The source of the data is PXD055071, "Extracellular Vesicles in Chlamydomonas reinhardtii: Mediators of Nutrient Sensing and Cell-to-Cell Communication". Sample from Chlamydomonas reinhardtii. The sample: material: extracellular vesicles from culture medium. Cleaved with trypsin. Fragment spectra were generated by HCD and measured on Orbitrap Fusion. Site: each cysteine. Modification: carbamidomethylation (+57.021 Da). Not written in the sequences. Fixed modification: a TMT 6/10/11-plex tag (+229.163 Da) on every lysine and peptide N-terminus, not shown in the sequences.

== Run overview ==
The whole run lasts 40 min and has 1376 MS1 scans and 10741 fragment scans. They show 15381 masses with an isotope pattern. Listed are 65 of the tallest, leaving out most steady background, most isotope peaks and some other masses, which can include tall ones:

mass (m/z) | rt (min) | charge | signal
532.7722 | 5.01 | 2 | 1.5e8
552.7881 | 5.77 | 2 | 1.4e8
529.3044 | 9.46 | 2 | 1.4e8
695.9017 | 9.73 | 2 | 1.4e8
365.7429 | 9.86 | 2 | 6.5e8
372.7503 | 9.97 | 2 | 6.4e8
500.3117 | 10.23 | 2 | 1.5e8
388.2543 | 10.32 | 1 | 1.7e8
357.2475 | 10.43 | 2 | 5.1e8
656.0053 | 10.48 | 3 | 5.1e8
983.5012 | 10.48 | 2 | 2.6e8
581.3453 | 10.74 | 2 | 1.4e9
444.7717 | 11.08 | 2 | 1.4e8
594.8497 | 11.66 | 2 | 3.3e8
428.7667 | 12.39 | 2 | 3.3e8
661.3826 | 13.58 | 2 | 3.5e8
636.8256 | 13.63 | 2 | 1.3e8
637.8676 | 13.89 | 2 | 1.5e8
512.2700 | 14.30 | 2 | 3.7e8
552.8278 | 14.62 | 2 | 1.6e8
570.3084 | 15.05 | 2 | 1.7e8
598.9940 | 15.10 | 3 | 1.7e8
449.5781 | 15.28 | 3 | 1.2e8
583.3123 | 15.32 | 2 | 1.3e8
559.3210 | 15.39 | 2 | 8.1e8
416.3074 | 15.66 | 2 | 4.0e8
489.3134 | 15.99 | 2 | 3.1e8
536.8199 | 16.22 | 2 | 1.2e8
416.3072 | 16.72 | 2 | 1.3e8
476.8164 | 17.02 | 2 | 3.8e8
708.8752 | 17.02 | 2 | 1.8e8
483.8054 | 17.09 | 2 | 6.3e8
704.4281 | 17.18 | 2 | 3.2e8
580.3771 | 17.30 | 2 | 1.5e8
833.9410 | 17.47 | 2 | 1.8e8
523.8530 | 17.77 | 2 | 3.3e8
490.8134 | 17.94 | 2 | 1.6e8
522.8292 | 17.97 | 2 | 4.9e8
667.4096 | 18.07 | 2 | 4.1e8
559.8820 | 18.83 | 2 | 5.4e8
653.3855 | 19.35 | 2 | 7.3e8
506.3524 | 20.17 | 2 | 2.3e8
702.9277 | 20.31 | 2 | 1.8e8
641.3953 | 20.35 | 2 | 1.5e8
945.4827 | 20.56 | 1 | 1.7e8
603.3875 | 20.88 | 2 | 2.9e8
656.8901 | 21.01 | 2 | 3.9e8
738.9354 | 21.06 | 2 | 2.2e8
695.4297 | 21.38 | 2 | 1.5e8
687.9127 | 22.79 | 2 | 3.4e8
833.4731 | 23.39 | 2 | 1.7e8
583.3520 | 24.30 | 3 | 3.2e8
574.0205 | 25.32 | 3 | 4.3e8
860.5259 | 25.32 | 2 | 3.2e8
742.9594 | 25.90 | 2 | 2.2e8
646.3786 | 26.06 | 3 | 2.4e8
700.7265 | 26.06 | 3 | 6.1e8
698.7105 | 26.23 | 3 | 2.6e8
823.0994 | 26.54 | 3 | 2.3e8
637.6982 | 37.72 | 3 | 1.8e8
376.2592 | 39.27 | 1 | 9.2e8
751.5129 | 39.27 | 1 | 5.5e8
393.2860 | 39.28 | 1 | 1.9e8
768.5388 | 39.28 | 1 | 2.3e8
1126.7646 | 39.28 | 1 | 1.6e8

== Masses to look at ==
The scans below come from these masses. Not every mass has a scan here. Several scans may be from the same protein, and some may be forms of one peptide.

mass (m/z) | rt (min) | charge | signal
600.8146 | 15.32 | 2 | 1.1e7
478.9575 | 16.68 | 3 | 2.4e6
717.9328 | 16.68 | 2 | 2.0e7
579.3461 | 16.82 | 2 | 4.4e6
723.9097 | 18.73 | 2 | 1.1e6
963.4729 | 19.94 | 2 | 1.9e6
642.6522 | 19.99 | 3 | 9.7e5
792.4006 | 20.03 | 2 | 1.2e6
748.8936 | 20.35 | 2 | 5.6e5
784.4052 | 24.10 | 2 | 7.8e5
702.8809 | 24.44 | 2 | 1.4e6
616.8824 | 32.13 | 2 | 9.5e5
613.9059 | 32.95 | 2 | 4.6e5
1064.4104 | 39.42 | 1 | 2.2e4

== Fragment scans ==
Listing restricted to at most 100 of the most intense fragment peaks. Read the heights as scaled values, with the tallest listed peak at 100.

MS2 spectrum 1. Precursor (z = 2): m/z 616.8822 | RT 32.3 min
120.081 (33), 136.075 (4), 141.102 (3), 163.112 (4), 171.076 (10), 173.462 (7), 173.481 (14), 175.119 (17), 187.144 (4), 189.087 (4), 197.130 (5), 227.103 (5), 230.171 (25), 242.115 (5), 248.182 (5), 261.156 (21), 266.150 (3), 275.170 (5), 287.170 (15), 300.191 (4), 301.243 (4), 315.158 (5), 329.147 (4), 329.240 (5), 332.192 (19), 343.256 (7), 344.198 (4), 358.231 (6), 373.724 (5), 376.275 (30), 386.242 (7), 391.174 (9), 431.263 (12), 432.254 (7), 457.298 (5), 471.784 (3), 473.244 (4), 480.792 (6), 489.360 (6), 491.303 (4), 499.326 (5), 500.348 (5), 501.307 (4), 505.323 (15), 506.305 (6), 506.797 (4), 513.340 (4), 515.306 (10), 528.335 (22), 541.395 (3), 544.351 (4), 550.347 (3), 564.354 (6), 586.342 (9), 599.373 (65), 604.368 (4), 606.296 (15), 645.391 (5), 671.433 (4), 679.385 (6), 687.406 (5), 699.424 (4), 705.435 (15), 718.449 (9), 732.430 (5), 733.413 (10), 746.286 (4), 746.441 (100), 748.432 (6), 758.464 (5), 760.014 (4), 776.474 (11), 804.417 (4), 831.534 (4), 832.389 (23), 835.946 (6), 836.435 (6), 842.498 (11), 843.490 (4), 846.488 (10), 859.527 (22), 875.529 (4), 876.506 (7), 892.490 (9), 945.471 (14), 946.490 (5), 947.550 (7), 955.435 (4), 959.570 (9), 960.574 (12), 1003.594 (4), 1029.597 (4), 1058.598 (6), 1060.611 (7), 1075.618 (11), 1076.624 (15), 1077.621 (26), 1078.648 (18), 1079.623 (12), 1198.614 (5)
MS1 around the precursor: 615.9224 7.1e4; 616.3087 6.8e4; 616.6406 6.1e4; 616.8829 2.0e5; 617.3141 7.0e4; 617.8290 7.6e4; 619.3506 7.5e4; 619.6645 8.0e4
Labelled peaks:
  175.119 y1+
  500.348 y4+
  776.474 y6+
  875.529 y7+
  358.231 b1+
  457.298 b2+
  604.368 b3+
  733.413 b4+
  846.488 b5+
  959.570 b6+
  758.464 y6-H2O+
  120.081 imm. F
  230.171 cleaved tag
Candidate sequences:
* QVFELLVR (prob. 90%)
Source protein: Lipid-binding serum glycoprotein C-terminal domain-containing protein (CHLRE_06g278122v5, A0A2K3DNW6)

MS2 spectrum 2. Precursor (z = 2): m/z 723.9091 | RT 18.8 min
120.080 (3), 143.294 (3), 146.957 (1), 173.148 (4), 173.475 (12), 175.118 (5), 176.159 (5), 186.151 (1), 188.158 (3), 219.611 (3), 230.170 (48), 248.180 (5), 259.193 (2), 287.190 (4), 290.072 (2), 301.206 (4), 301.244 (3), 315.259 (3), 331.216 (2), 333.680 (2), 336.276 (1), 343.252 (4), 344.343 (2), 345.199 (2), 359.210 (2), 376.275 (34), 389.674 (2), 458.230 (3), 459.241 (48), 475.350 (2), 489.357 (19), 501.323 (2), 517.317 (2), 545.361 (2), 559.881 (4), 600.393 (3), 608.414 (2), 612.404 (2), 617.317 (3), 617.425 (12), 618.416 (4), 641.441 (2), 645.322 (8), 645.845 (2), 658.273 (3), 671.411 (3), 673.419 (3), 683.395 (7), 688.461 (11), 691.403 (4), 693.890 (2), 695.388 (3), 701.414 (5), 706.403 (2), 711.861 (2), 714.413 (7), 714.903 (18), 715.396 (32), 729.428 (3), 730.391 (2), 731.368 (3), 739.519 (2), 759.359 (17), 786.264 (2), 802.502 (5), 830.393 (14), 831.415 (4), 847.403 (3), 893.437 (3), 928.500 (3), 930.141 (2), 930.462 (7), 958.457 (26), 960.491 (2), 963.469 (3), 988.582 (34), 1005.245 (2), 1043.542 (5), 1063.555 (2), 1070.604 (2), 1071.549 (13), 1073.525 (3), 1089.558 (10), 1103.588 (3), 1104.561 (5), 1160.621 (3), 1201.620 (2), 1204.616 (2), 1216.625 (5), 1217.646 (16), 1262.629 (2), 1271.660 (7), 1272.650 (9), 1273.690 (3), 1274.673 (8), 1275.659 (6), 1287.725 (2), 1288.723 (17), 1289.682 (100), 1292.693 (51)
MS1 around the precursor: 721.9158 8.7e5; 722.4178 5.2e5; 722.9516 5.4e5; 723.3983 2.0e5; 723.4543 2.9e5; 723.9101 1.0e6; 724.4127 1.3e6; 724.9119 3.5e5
Labelled peaks:
  376.275 y1+
  489.357 y2+
  617.425 y3+
  688.461 y4+
  802.502 y5+
  988.582 y6+
  1103.588 y7+
  1160.621 y8+
  287.190 b1+
  459.241 b3+
  645.322 b4+
  759.359 b5+
  830.393 b6+
  958.457 b7+
  1071.549 b8+
  600.393 y3-NH3+
  259.193 a1+
  731.368 a5+
  930.462 a7+
  1043.542 a8+
  714.903 precursor-H2O++
  715.396 precursor-NH3++
  230.170 cleaved tag
Candidate sequences:
* GGDWNAQLK (prob. 99%)
Source protein: Uncharacterized protein (CHLRE_10g424450v5, A8ICB0)

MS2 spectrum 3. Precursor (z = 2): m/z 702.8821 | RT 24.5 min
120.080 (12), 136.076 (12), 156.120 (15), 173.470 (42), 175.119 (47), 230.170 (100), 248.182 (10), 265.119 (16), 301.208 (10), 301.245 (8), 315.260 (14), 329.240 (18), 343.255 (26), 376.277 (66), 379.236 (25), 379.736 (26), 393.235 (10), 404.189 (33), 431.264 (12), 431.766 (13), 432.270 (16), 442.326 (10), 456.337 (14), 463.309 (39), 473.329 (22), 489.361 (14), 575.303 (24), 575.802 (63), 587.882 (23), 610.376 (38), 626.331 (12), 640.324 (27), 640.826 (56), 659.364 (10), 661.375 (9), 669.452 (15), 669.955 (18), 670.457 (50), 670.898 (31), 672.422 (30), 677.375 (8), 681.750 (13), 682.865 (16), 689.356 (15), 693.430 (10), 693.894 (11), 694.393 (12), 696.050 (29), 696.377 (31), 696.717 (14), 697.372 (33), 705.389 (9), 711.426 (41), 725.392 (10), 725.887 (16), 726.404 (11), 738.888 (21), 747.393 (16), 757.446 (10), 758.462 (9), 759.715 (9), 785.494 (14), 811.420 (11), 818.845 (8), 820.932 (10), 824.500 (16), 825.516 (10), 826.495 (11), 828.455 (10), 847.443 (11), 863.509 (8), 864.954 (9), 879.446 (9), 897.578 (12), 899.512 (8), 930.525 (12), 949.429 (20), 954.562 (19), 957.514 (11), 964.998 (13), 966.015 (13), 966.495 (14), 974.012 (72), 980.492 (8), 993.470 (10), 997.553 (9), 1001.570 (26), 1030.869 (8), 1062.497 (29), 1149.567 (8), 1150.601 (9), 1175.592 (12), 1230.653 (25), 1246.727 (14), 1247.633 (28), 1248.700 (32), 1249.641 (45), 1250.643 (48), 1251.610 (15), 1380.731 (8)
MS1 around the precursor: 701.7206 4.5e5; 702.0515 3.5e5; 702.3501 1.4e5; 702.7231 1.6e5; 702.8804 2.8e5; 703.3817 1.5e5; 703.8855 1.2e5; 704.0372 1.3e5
Labelled peaks:
  175.119 y1+
  404.189 y3+
  949.429 y8+
  1062.497 y9+
  343.255 b1+
  456.337 b2+
  672.422 b4+
  785.494 b5+
  1001.570 b7+
  1230.653 b9+
  315.260 a1+
  230.170 cleaved tag
Candidate sequences:
* LLSEITDNDR (prob. 65%)
* other (prob. 35%)
Source protein: Chitinase (CHLRE_05g245352v5, A0A2K3DSA5), if the peptide is right

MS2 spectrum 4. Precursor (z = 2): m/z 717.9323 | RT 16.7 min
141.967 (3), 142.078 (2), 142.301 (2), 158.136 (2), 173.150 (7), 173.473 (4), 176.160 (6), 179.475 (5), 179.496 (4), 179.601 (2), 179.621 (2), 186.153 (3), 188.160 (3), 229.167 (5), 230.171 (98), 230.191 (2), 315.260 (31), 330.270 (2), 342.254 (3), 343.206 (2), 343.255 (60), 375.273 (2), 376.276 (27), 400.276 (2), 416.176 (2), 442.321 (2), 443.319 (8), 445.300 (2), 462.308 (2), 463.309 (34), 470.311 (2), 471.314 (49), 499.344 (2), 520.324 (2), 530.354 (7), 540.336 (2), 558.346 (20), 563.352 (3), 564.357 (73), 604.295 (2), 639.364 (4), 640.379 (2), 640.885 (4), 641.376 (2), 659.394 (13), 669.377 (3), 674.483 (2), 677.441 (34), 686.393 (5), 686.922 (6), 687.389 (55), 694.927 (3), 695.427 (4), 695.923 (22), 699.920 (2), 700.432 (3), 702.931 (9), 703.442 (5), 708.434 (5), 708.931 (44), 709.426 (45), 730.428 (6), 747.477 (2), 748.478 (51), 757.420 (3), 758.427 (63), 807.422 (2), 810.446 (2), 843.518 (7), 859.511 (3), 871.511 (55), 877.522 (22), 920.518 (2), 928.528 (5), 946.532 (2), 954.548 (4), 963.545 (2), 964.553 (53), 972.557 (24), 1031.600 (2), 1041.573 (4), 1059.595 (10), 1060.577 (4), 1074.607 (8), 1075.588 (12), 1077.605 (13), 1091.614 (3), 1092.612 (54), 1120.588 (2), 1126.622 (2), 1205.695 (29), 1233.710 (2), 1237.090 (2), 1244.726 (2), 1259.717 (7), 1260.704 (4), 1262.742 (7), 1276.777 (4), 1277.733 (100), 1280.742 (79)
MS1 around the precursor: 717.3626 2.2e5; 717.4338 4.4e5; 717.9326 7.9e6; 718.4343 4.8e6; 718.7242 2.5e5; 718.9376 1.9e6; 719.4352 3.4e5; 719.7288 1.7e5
Labelled peaks:
  376.276 y1+
  463.309 y2+
  564.357 y3+
  677.441 y4+
  748.478 y5+
  877.522 y6+
  964.553 y7+
  1092.612 y8+
  343.255 b1+
  471.314 b2+
  558.346 b3+
  687.389 b4+
  758.427 b5+
  871.511 b6+
  972.557 b7+
  1059.595 b8+
  445.300 y2-H2O+
  859.511 y6-H2O+
  1074.607 y8-H2O+
  1075.588 y8-NH3+
  540.336 b3-H2O+
  669.377 b4-H2O+
  954.548 b7-H2O+
  1041.573 b8-H2O+
  315.260 a1+
  443.319 a2+
  530.354 a3+
  659.394 a4+
  730.428 a5+
  843.518 a6+
  1031.600 a8+
  708.931 precursor-H2O++
  709.426 precursor-NH3++
  416.176 internal QSEA
  230.171 cleaved tag
Candidate sequences:
* LQSEAITSK (prob. 99%)
Source protein: Uncharacterized protein (CHLRE_10g456600v5, A0A2K3DBL0)

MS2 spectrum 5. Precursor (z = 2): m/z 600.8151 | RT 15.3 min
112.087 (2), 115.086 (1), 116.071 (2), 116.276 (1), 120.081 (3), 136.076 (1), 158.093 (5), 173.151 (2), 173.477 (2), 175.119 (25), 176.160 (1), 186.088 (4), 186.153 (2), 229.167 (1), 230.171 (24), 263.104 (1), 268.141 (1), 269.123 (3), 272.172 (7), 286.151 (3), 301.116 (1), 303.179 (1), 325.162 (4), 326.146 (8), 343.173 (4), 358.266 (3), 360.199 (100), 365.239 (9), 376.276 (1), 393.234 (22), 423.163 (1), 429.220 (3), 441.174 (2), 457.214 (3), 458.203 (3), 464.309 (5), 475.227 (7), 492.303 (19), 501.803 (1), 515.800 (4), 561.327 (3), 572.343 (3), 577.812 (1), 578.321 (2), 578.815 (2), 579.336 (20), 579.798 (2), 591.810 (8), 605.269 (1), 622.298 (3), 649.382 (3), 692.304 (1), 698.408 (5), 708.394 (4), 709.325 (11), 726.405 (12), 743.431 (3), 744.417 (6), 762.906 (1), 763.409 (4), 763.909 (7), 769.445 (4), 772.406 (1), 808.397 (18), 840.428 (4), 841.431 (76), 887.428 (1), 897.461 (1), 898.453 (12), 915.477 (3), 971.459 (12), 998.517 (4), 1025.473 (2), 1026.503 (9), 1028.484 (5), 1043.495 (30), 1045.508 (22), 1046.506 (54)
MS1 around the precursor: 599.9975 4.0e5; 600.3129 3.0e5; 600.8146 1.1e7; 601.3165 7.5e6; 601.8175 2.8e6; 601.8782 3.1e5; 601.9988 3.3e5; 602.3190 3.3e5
Labelled peaks:
  175.119 y1+
  303.179 y2+
  360.199 y3+
  475.227 y4+
  622.298 y5+
  709.325 y6+
  808.397 y7+
  393.234 b1+
  492.303 b2+
  579.336 b3+
  726.405 b4+
  841.431 b5+
  898.453 b6+
  1026.503 b7+
  158.093 y1-NH3+
  286.151 y2-NH3+
  343.173 y3-NH3+
  457.214 y4-H2O+
  458.203 y4-NH3+
  605.269 y5-NH3+
  692.304 y6-NH3+
  561.327 b3-H2O+
  708.394 b4-H2O+
  365.239 a1+
  464.309 a2+
  698.408 a4+
  998.517 a7+
  591.810 precursor-H2O++
  186.088 internal GQ
  263.104 internal FD
  301.116 internal DGQ
  112.087 imm. R-NH3
  120.081 imm. F
  136.076 imm. Y
  230.171 cleaved tag
Candidate sequences:
* YVSFDGQR (prob. 99%)
Source protein: Pherophorin domain-containing protein (CHLRE_10g420200v5, A0A2K3D939)

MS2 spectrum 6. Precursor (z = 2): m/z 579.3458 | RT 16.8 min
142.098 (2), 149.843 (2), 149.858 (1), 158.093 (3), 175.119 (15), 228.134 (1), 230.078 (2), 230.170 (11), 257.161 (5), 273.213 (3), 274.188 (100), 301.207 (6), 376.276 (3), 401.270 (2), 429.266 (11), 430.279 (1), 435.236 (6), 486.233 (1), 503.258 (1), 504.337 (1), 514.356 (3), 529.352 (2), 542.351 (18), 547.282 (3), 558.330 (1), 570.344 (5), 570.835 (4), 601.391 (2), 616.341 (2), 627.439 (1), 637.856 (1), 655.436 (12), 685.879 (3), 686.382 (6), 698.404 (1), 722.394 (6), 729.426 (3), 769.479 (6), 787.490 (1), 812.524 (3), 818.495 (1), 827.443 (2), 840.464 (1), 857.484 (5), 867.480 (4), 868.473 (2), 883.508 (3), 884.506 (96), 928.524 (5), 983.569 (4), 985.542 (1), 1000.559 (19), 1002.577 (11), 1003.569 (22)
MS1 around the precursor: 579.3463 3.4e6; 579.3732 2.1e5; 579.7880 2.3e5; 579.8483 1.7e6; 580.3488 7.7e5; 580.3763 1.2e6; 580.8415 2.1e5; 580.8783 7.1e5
Labelled peaks:
  175.119 y1+
  274.188 y2+
  503.258 y4+
  616.341 y5+
  729.426 y6+
  857.484 y7+
  301.207 b1+
  429.266 b2+
  542.351 b3+
  655.436 b4+
  769.479 b5+
  884.506 b6+
  983.569 b7+
  158.093 y1-NH3+
  257.161 y2-NH3+
  486.233 y4-NH3+
  840.464 y7-NH3+
  867.480 b6-NH3+
  273.213 a1+
  401.270 a2+
  514.356 a3+
  627.439 a4+
  570.344 precursor-H2O++
  570.835 precursor-NH3++
  228.134 internal IN
  230.078 internal ND
  230.170 cleaved tag
Candidate sequences:
* AQLINDVR (prob. 99%)
Source protein: 6-phosphogluconate dehydrogenase, decarboxylating (CHLRE_12g526800v5, A8J5F7)

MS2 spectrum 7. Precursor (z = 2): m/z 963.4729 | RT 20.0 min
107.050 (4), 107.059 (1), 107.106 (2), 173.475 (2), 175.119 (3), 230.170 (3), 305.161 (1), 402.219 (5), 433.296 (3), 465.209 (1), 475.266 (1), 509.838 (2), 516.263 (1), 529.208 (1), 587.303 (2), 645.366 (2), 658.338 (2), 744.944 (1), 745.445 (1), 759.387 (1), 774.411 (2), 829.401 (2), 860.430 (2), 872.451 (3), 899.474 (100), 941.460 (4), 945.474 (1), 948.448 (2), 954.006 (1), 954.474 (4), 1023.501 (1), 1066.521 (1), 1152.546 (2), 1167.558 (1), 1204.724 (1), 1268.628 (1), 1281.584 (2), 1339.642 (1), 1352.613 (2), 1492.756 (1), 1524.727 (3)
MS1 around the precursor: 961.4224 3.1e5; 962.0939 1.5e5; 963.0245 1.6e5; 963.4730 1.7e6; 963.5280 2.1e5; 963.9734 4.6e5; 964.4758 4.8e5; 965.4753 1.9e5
Labelled peaks:
  175.119 y1+
  645.366 y6+
  774.411 y7+
  1066.521 y9+
  1167.558 y10+
  1268.628 y11+
  1339.642 y12+
  1524.727 y15+
  402.219 b2+
  516.263 b4+
  587.303 b5+
  658.338 b6+
  759.387 b7+
  860.430 b8+
  1023.501 b9+
  1152.546 b10+
  1281.584 b11+
  1352.613 b12+
  954.474 precursor-H2O++
  230.170 cleaved tag
Candidate sequences:
* GDGGAATTYEEALNATR (prob. 99%)
Source protein: Uncharacterized protein (CHLRE_10g456600v5, A0A2K3DBL0)

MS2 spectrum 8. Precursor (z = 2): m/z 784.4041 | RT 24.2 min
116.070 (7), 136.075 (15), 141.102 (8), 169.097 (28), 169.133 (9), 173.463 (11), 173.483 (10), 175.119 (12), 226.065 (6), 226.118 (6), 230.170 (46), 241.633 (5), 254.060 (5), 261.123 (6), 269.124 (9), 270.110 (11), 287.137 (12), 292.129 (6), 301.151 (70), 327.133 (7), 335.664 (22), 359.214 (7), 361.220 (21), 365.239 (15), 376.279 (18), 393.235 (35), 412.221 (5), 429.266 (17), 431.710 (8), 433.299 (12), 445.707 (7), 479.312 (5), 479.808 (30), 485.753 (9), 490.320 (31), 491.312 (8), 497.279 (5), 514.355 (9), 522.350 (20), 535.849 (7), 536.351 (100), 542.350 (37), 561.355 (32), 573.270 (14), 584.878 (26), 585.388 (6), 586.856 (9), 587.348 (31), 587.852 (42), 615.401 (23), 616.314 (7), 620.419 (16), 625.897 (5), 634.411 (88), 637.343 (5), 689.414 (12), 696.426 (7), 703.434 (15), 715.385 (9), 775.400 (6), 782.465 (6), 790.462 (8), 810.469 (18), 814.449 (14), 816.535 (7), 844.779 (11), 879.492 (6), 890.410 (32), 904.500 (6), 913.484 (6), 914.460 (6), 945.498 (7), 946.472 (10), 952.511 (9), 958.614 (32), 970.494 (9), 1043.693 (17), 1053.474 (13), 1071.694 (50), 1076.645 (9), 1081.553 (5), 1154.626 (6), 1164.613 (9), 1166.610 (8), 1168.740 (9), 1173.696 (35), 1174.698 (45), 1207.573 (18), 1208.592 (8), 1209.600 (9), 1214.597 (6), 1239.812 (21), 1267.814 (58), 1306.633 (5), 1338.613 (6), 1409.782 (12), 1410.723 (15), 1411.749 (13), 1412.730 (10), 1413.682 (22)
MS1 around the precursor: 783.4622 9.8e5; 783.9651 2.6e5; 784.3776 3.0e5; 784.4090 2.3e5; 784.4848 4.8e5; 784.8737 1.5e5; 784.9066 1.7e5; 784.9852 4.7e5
Labelled peaks:
  175.119 y1+
  361.220 y3+
  952.511 y8+
  1081.553 y9+
  1209.600 y10+
  359.214 b1+
  616.314 b3+
  715.385 b4+
  814.449 b5+
  945.498 b6+
  1207.573 b8+
  1306.633 b9+
  775.400 precursor-H2O++
  230.170 cleaved tag
Candidate sequences:
* EQEVVMFDVSR (prob. 90%)
Source protein: Uncharacterized protein (CHLRE_10g456600v5, A0A2K3DBL0)

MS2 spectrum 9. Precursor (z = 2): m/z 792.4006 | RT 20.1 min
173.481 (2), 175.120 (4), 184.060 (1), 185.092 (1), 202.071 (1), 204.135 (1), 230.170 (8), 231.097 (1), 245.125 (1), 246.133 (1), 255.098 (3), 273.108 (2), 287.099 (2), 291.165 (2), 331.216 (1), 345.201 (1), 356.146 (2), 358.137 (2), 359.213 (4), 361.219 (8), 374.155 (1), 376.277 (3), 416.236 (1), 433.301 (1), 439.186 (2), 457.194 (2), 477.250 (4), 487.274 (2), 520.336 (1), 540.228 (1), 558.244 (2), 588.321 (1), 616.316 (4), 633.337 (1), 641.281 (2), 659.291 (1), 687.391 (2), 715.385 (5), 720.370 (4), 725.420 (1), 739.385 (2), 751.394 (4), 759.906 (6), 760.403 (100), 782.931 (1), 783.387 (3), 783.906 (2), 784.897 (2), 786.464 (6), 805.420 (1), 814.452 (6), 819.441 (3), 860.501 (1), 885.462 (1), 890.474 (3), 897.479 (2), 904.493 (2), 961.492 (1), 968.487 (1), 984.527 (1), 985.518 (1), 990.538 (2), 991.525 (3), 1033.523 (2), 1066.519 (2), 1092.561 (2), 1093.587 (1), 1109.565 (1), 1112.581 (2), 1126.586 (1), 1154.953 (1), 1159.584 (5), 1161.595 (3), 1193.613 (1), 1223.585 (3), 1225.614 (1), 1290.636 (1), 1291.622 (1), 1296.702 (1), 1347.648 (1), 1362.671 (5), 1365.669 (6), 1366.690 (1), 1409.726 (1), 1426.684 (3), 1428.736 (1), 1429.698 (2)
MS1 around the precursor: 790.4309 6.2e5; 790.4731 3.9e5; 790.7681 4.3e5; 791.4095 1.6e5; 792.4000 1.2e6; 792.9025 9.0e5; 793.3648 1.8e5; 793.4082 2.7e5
Compared with scan 8, the neutral mass is about 15.99 Da heavier. Shared peaks include that scan's b1+, b3+, b4+, b5+, y1+ and y3+. Moved by the same mass: that scan's b6+ to 961.492, b8+ to 1223.585, y8+ to 968.487.
Labelled peaks:
  175.120 y1+
  361.219 y3+
  968.487 y8+
  359.213 b1+
  487.274 b2+
  616.316 b3+
  715.385 b4+
  814.452 b5+
  961.492 b6+
  1223.585 b8+
  245.125 y2-NH3+
  805.420 y7-CH4SO+
  904.493 y8-CH4SO+
  1161.595 y10-CH4SO+
  1159.584 b8-CH4SO+
  331.216 a1+
  588.321 a3+
  687.391 a4+
  786.464 a5+
  760.403 precursor-CH4SO++
  783.387 precursor-H2O++
  230.170 cleaved tag
Candidate sequences:
* EQEVVM[Oxidation]FDVSR (prob. 99%)
Source protein: Uncharacterized protein (CHLRE_10g456600v5, A0A2K3DBL0)

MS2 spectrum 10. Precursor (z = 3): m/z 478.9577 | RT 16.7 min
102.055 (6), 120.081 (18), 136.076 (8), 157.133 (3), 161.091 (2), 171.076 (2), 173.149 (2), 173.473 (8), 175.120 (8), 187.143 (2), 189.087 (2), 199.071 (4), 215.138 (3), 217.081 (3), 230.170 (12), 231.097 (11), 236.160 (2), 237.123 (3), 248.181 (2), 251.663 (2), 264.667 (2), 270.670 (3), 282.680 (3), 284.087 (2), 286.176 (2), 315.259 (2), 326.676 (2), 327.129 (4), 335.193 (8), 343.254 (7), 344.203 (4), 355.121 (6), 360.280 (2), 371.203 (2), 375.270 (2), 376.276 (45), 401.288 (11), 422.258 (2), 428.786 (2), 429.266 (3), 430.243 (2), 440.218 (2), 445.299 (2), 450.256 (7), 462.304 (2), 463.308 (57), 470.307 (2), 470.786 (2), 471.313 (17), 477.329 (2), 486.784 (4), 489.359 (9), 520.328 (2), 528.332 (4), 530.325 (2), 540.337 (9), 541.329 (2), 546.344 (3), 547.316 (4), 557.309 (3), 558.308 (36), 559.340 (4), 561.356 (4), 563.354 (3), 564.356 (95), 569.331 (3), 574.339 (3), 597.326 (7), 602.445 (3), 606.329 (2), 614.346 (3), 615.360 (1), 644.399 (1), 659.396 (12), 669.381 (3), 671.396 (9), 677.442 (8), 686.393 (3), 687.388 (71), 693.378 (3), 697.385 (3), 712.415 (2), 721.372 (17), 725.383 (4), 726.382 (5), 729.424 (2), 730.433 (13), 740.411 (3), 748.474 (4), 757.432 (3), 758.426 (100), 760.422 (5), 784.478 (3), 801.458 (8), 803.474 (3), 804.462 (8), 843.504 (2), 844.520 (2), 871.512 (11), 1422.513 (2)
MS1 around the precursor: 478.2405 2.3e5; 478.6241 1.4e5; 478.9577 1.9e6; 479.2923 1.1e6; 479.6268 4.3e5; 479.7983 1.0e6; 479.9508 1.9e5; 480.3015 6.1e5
The same neutral mass as scan 4, in a different charge state and at about the same time. Shared peaks include scan 4's b4+, b5+, b6+, y1+, y2+, y3+, y4+ and y5+.
Labelled peaks:
  376.276 y1+
  463.308 y2+
  564.356 y3+
  282.680 y3++
  677.442 y4+
  748.474 y5+
  343.254 b1+
  471.313 b2+
  687.388 b4+
  758.426 b5+
  871.512 b6+
  445.299 y2-H2O+
  546.344 y3-H2O+
  540.337 b3-H2O+
  669.381 b4-H2O+
  740.411 b5-H2O+
  315.259 a1+
  659.396 a4+
  730.433 a5+
  161.091 internal TS-CO
  171.076 internal TS-H2O
  187.143 internal IT-CO
  189.087 internal TS
  199.071 internal SE-H2O
  215.138 internal IT
  217.081 internal SE
  286.176 internal AIT
  102.055 imm. E
  230.170 cleaved tag
Candidate sequences:
* LQSEAITSK (prob. 99%)
Source protein: Uncharacterized protein (CHLRE_10g456600v5, A0A2K3DBL0)

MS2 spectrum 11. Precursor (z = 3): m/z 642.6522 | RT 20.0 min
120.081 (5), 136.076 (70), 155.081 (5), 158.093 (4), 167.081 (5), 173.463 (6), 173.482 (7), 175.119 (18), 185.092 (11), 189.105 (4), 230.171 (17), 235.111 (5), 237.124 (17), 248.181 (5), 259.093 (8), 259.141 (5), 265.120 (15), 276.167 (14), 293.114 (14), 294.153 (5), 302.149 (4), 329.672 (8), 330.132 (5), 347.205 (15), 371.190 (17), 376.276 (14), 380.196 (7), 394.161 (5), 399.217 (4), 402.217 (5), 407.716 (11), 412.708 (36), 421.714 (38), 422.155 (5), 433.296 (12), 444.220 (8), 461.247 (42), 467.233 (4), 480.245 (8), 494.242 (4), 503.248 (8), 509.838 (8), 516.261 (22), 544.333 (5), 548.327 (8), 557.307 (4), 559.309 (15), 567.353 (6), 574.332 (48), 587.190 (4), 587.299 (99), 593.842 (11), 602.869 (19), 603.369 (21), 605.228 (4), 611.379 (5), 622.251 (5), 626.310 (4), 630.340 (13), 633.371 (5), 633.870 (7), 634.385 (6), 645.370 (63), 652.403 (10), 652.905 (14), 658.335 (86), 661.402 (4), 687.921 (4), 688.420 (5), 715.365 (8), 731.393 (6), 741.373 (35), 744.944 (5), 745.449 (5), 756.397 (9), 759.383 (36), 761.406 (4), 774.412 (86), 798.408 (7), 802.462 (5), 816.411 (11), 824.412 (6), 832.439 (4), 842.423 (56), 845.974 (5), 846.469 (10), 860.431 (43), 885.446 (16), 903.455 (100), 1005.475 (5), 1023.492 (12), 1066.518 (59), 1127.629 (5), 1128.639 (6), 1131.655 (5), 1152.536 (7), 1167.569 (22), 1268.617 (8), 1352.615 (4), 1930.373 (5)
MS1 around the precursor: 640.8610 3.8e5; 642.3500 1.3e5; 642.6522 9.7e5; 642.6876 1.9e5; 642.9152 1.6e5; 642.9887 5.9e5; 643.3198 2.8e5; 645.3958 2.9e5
The same neutral mass as scan 7, at another charge and at about the same time. The peaks in common include scan 7's b10+, b12+, y1+, y6+, y7+, y9+, y10+ and y11+.
Labelled peaks:
  175.119 y1+
  276.167 y2+
  347.205 y3+
  461.247 y4+
  574.332 y5+
  645.370 y6+
  774.412 y7+
  903.455 y8+
  1066.518 y9+
  1167.569 y10+
  1268.617 y11+
  402.217 b2+
  516.261 b4+
  587.299 b5+
  658.335 b6+
  759.383 b7+
  860.431 b8+
  1023.492 b9+
  1152.536 b10+
  1352.615 b12+
  158.093 y1-NH3+
  259.141 y2-NH3+
  444.220 y4-NH3+
  557.307 y5-NH3+
  756.397 y7-H2O+
  885.446 y8-H2O+
  741.373 b7-H2O+
  842.423 b8-H2O+
  1005.475 b9-H2O+
  559.309 a5+
  630.340 a6+
  731.393 a7+
  832.439 a8+
  237.124 internal TY-CO
  259.093 internal EE
  265.120 internal TY
  293.114 internal YE
  330.132 internal EEA
  394.161 internal TYE
  422.155 internal YEE
  136.076 imm. Y
  230.171 cleaved tag
Candidate sequences:
* GDGGAATTYEEALNATR (prob. 99%)
Source protein: Uncharacterized protein (CHLRE_10g456600v5, A0A2K3DBL0)

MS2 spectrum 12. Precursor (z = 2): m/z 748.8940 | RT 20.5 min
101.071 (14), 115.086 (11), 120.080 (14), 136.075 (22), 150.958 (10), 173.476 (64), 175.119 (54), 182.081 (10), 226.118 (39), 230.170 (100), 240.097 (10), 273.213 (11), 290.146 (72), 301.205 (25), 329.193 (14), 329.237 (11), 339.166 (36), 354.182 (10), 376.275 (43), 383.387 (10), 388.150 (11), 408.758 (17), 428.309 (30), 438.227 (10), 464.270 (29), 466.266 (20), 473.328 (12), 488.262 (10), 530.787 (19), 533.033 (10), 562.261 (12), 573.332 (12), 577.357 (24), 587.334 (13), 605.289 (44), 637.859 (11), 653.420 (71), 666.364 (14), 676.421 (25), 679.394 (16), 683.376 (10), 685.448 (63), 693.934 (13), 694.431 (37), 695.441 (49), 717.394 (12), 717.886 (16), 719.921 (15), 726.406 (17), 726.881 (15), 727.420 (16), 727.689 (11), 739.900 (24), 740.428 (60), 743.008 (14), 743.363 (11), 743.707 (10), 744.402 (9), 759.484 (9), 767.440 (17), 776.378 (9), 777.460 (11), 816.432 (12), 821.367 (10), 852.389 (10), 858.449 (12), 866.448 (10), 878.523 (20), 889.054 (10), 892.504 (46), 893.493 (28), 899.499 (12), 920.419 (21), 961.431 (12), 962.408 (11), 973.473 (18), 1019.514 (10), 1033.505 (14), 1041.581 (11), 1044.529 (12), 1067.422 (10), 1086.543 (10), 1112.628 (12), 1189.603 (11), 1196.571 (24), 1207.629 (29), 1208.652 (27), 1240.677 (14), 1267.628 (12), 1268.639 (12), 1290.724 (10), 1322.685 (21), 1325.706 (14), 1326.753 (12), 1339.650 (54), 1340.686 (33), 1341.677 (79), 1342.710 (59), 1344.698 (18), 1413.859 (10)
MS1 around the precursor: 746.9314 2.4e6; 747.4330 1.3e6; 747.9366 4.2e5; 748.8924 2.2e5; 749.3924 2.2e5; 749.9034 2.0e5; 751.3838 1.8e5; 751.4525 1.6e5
Labelled peaks:
  175.119 y1+
  290.146 y2+
  605.289 y5+
  821.367 y7+
  920.419 y8+
  1033.505 y9+
  1196.571 y10+
  301.205 b1+
  464.270 b2+
  577.357 b3+
  676.421 b4+
  777.460 b5+
  892.504 b6+
  1207.629 b9+
  1322.685 b10+
  388.150 y3-NH3+
  273.213 a1+
  739.900 precursor-H2O++
  136.075 imm. Y
  230.170 cleaved tag
Candidate sequences:
* AYIVTDVTDDR (prob. 99%)
Source protein: Chitinase (CHLRE_05g245352v5, A0A2K3DSA5)

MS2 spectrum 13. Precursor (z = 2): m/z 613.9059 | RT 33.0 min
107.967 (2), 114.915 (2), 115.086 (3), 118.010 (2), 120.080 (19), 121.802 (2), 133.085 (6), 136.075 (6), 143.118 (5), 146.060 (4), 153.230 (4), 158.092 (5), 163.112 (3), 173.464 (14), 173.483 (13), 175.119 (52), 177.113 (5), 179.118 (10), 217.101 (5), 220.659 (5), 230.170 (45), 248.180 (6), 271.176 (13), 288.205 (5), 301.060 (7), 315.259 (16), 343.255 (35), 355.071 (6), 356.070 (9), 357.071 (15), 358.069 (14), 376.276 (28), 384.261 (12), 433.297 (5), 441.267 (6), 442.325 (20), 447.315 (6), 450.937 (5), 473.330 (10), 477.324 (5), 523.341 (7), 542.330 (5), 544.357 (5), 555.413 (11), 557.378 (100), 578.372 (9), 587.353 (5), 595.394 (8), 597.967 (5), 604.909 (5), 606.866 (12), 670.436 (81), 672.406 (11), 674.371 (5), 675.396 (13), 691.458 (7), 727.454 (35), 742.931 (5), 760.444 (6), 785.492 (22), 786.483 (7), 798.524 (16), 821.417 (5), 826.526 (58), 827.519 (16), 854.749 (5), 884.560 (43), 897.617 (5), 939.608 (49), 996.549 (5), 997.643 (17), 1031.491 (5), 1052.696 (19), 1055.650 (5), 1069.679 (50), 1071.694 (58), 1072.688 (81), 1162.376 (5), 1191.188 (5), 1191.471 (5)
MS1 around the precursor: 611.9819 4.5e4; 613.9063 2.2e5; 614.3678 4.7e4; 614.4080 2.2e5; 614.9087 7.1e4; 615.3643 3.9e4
Labelled peaks:
  175.119 y1+
  288.205 y2+
  557.378 y5+
  672.406 y6+
  785.492 y7+
  884.560 y8+
  343.255 b1+
  442.325 b2+
  555.413 b3+
  670.436 b4+
  727.454 b5+
  826.526 b6+
  939.608 b7+
  1052.696 b8+
  158.092 y1-NH3+
  271.176 y2-NH3+
  384.261 y3-NH3+
  315.259 a1+
  604.909 precursor-H2O++
  230.170 cleaved tag
Candidate sequences:
* LVLDGVLLR (prob. 99%)
Source protein: ABC transporter domain-containing protein (CHLRE_01g029900v5, A0A2K3E6M2)

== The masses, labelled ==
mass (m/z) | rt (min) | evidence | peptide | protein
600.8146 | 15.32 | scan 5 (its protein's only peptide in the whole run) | YVSFDGQR | Pherophorin domain-containing protein (A0A2K3D939) (rests on one peptide)
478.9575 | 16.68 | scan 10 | LQSEAITSK | Uncharacterized protein (A0A2K3DBL0)
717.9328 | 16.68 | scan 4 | LQSEAITSK | Uncharacterized protein (A0A2K3DBL0)
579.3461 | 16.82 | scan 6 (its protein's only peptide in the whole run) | AQLINDVR | 6-phosphogluconate dehydrogenase, decarboxylating (A8J5F7) (rests on one peptide)
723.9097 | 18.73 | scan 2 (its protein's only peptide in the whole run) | GGDWNAQLK | Uncharacterized protein (A8ICB0) (rests on one peptide)
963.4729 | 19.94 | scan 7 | GDGGAATTYEEALNATR | Uncharacterized protein (A0A2K3DBL0)
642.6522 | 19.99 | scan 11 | GDGGAATTYEEALNATR | Uncharacterized protein (A0A2K3DBL0)
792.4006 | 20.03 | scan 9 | EQEVVM[Oxidation]FDVSR | Uncharacterized protein (A0A2K3DBL0)
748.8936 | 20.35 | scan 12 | AYIVTDVTDDR | Chitinase (A0A2K3DSA5)
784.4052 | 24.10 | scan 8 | EQEVVMFDVSR | Uncharacterized protein (A0A2K3DBL0)
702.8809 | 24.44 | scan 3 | LLSEITDNDR (uncertain) | Chitinase (A0A2K3DSA5), if the peptide is right
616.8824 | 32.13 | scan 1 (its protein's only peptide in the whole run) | QVFELLVR | Lipid-binding serum glycoprotein C-terminal domain-containing protein (A0A2K3DNW6) (rests on one peptide)
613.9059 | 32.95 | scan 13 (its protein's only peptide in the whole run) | LVLDGVLLR | ABC transporter domain-containing protein (A0A2K3E6M2) (rests on one peptide)
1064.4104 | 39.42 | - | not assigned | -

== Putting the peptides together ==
- Scans 4, 7, 8, 9, 10 and 11: 3 peptides of Uncharacterized protein (CHLRE_10g456600v5, A0A2K3DBL0). These scans cover residues 691-699, 952-968 and 1033-1043 of its 1380 residues.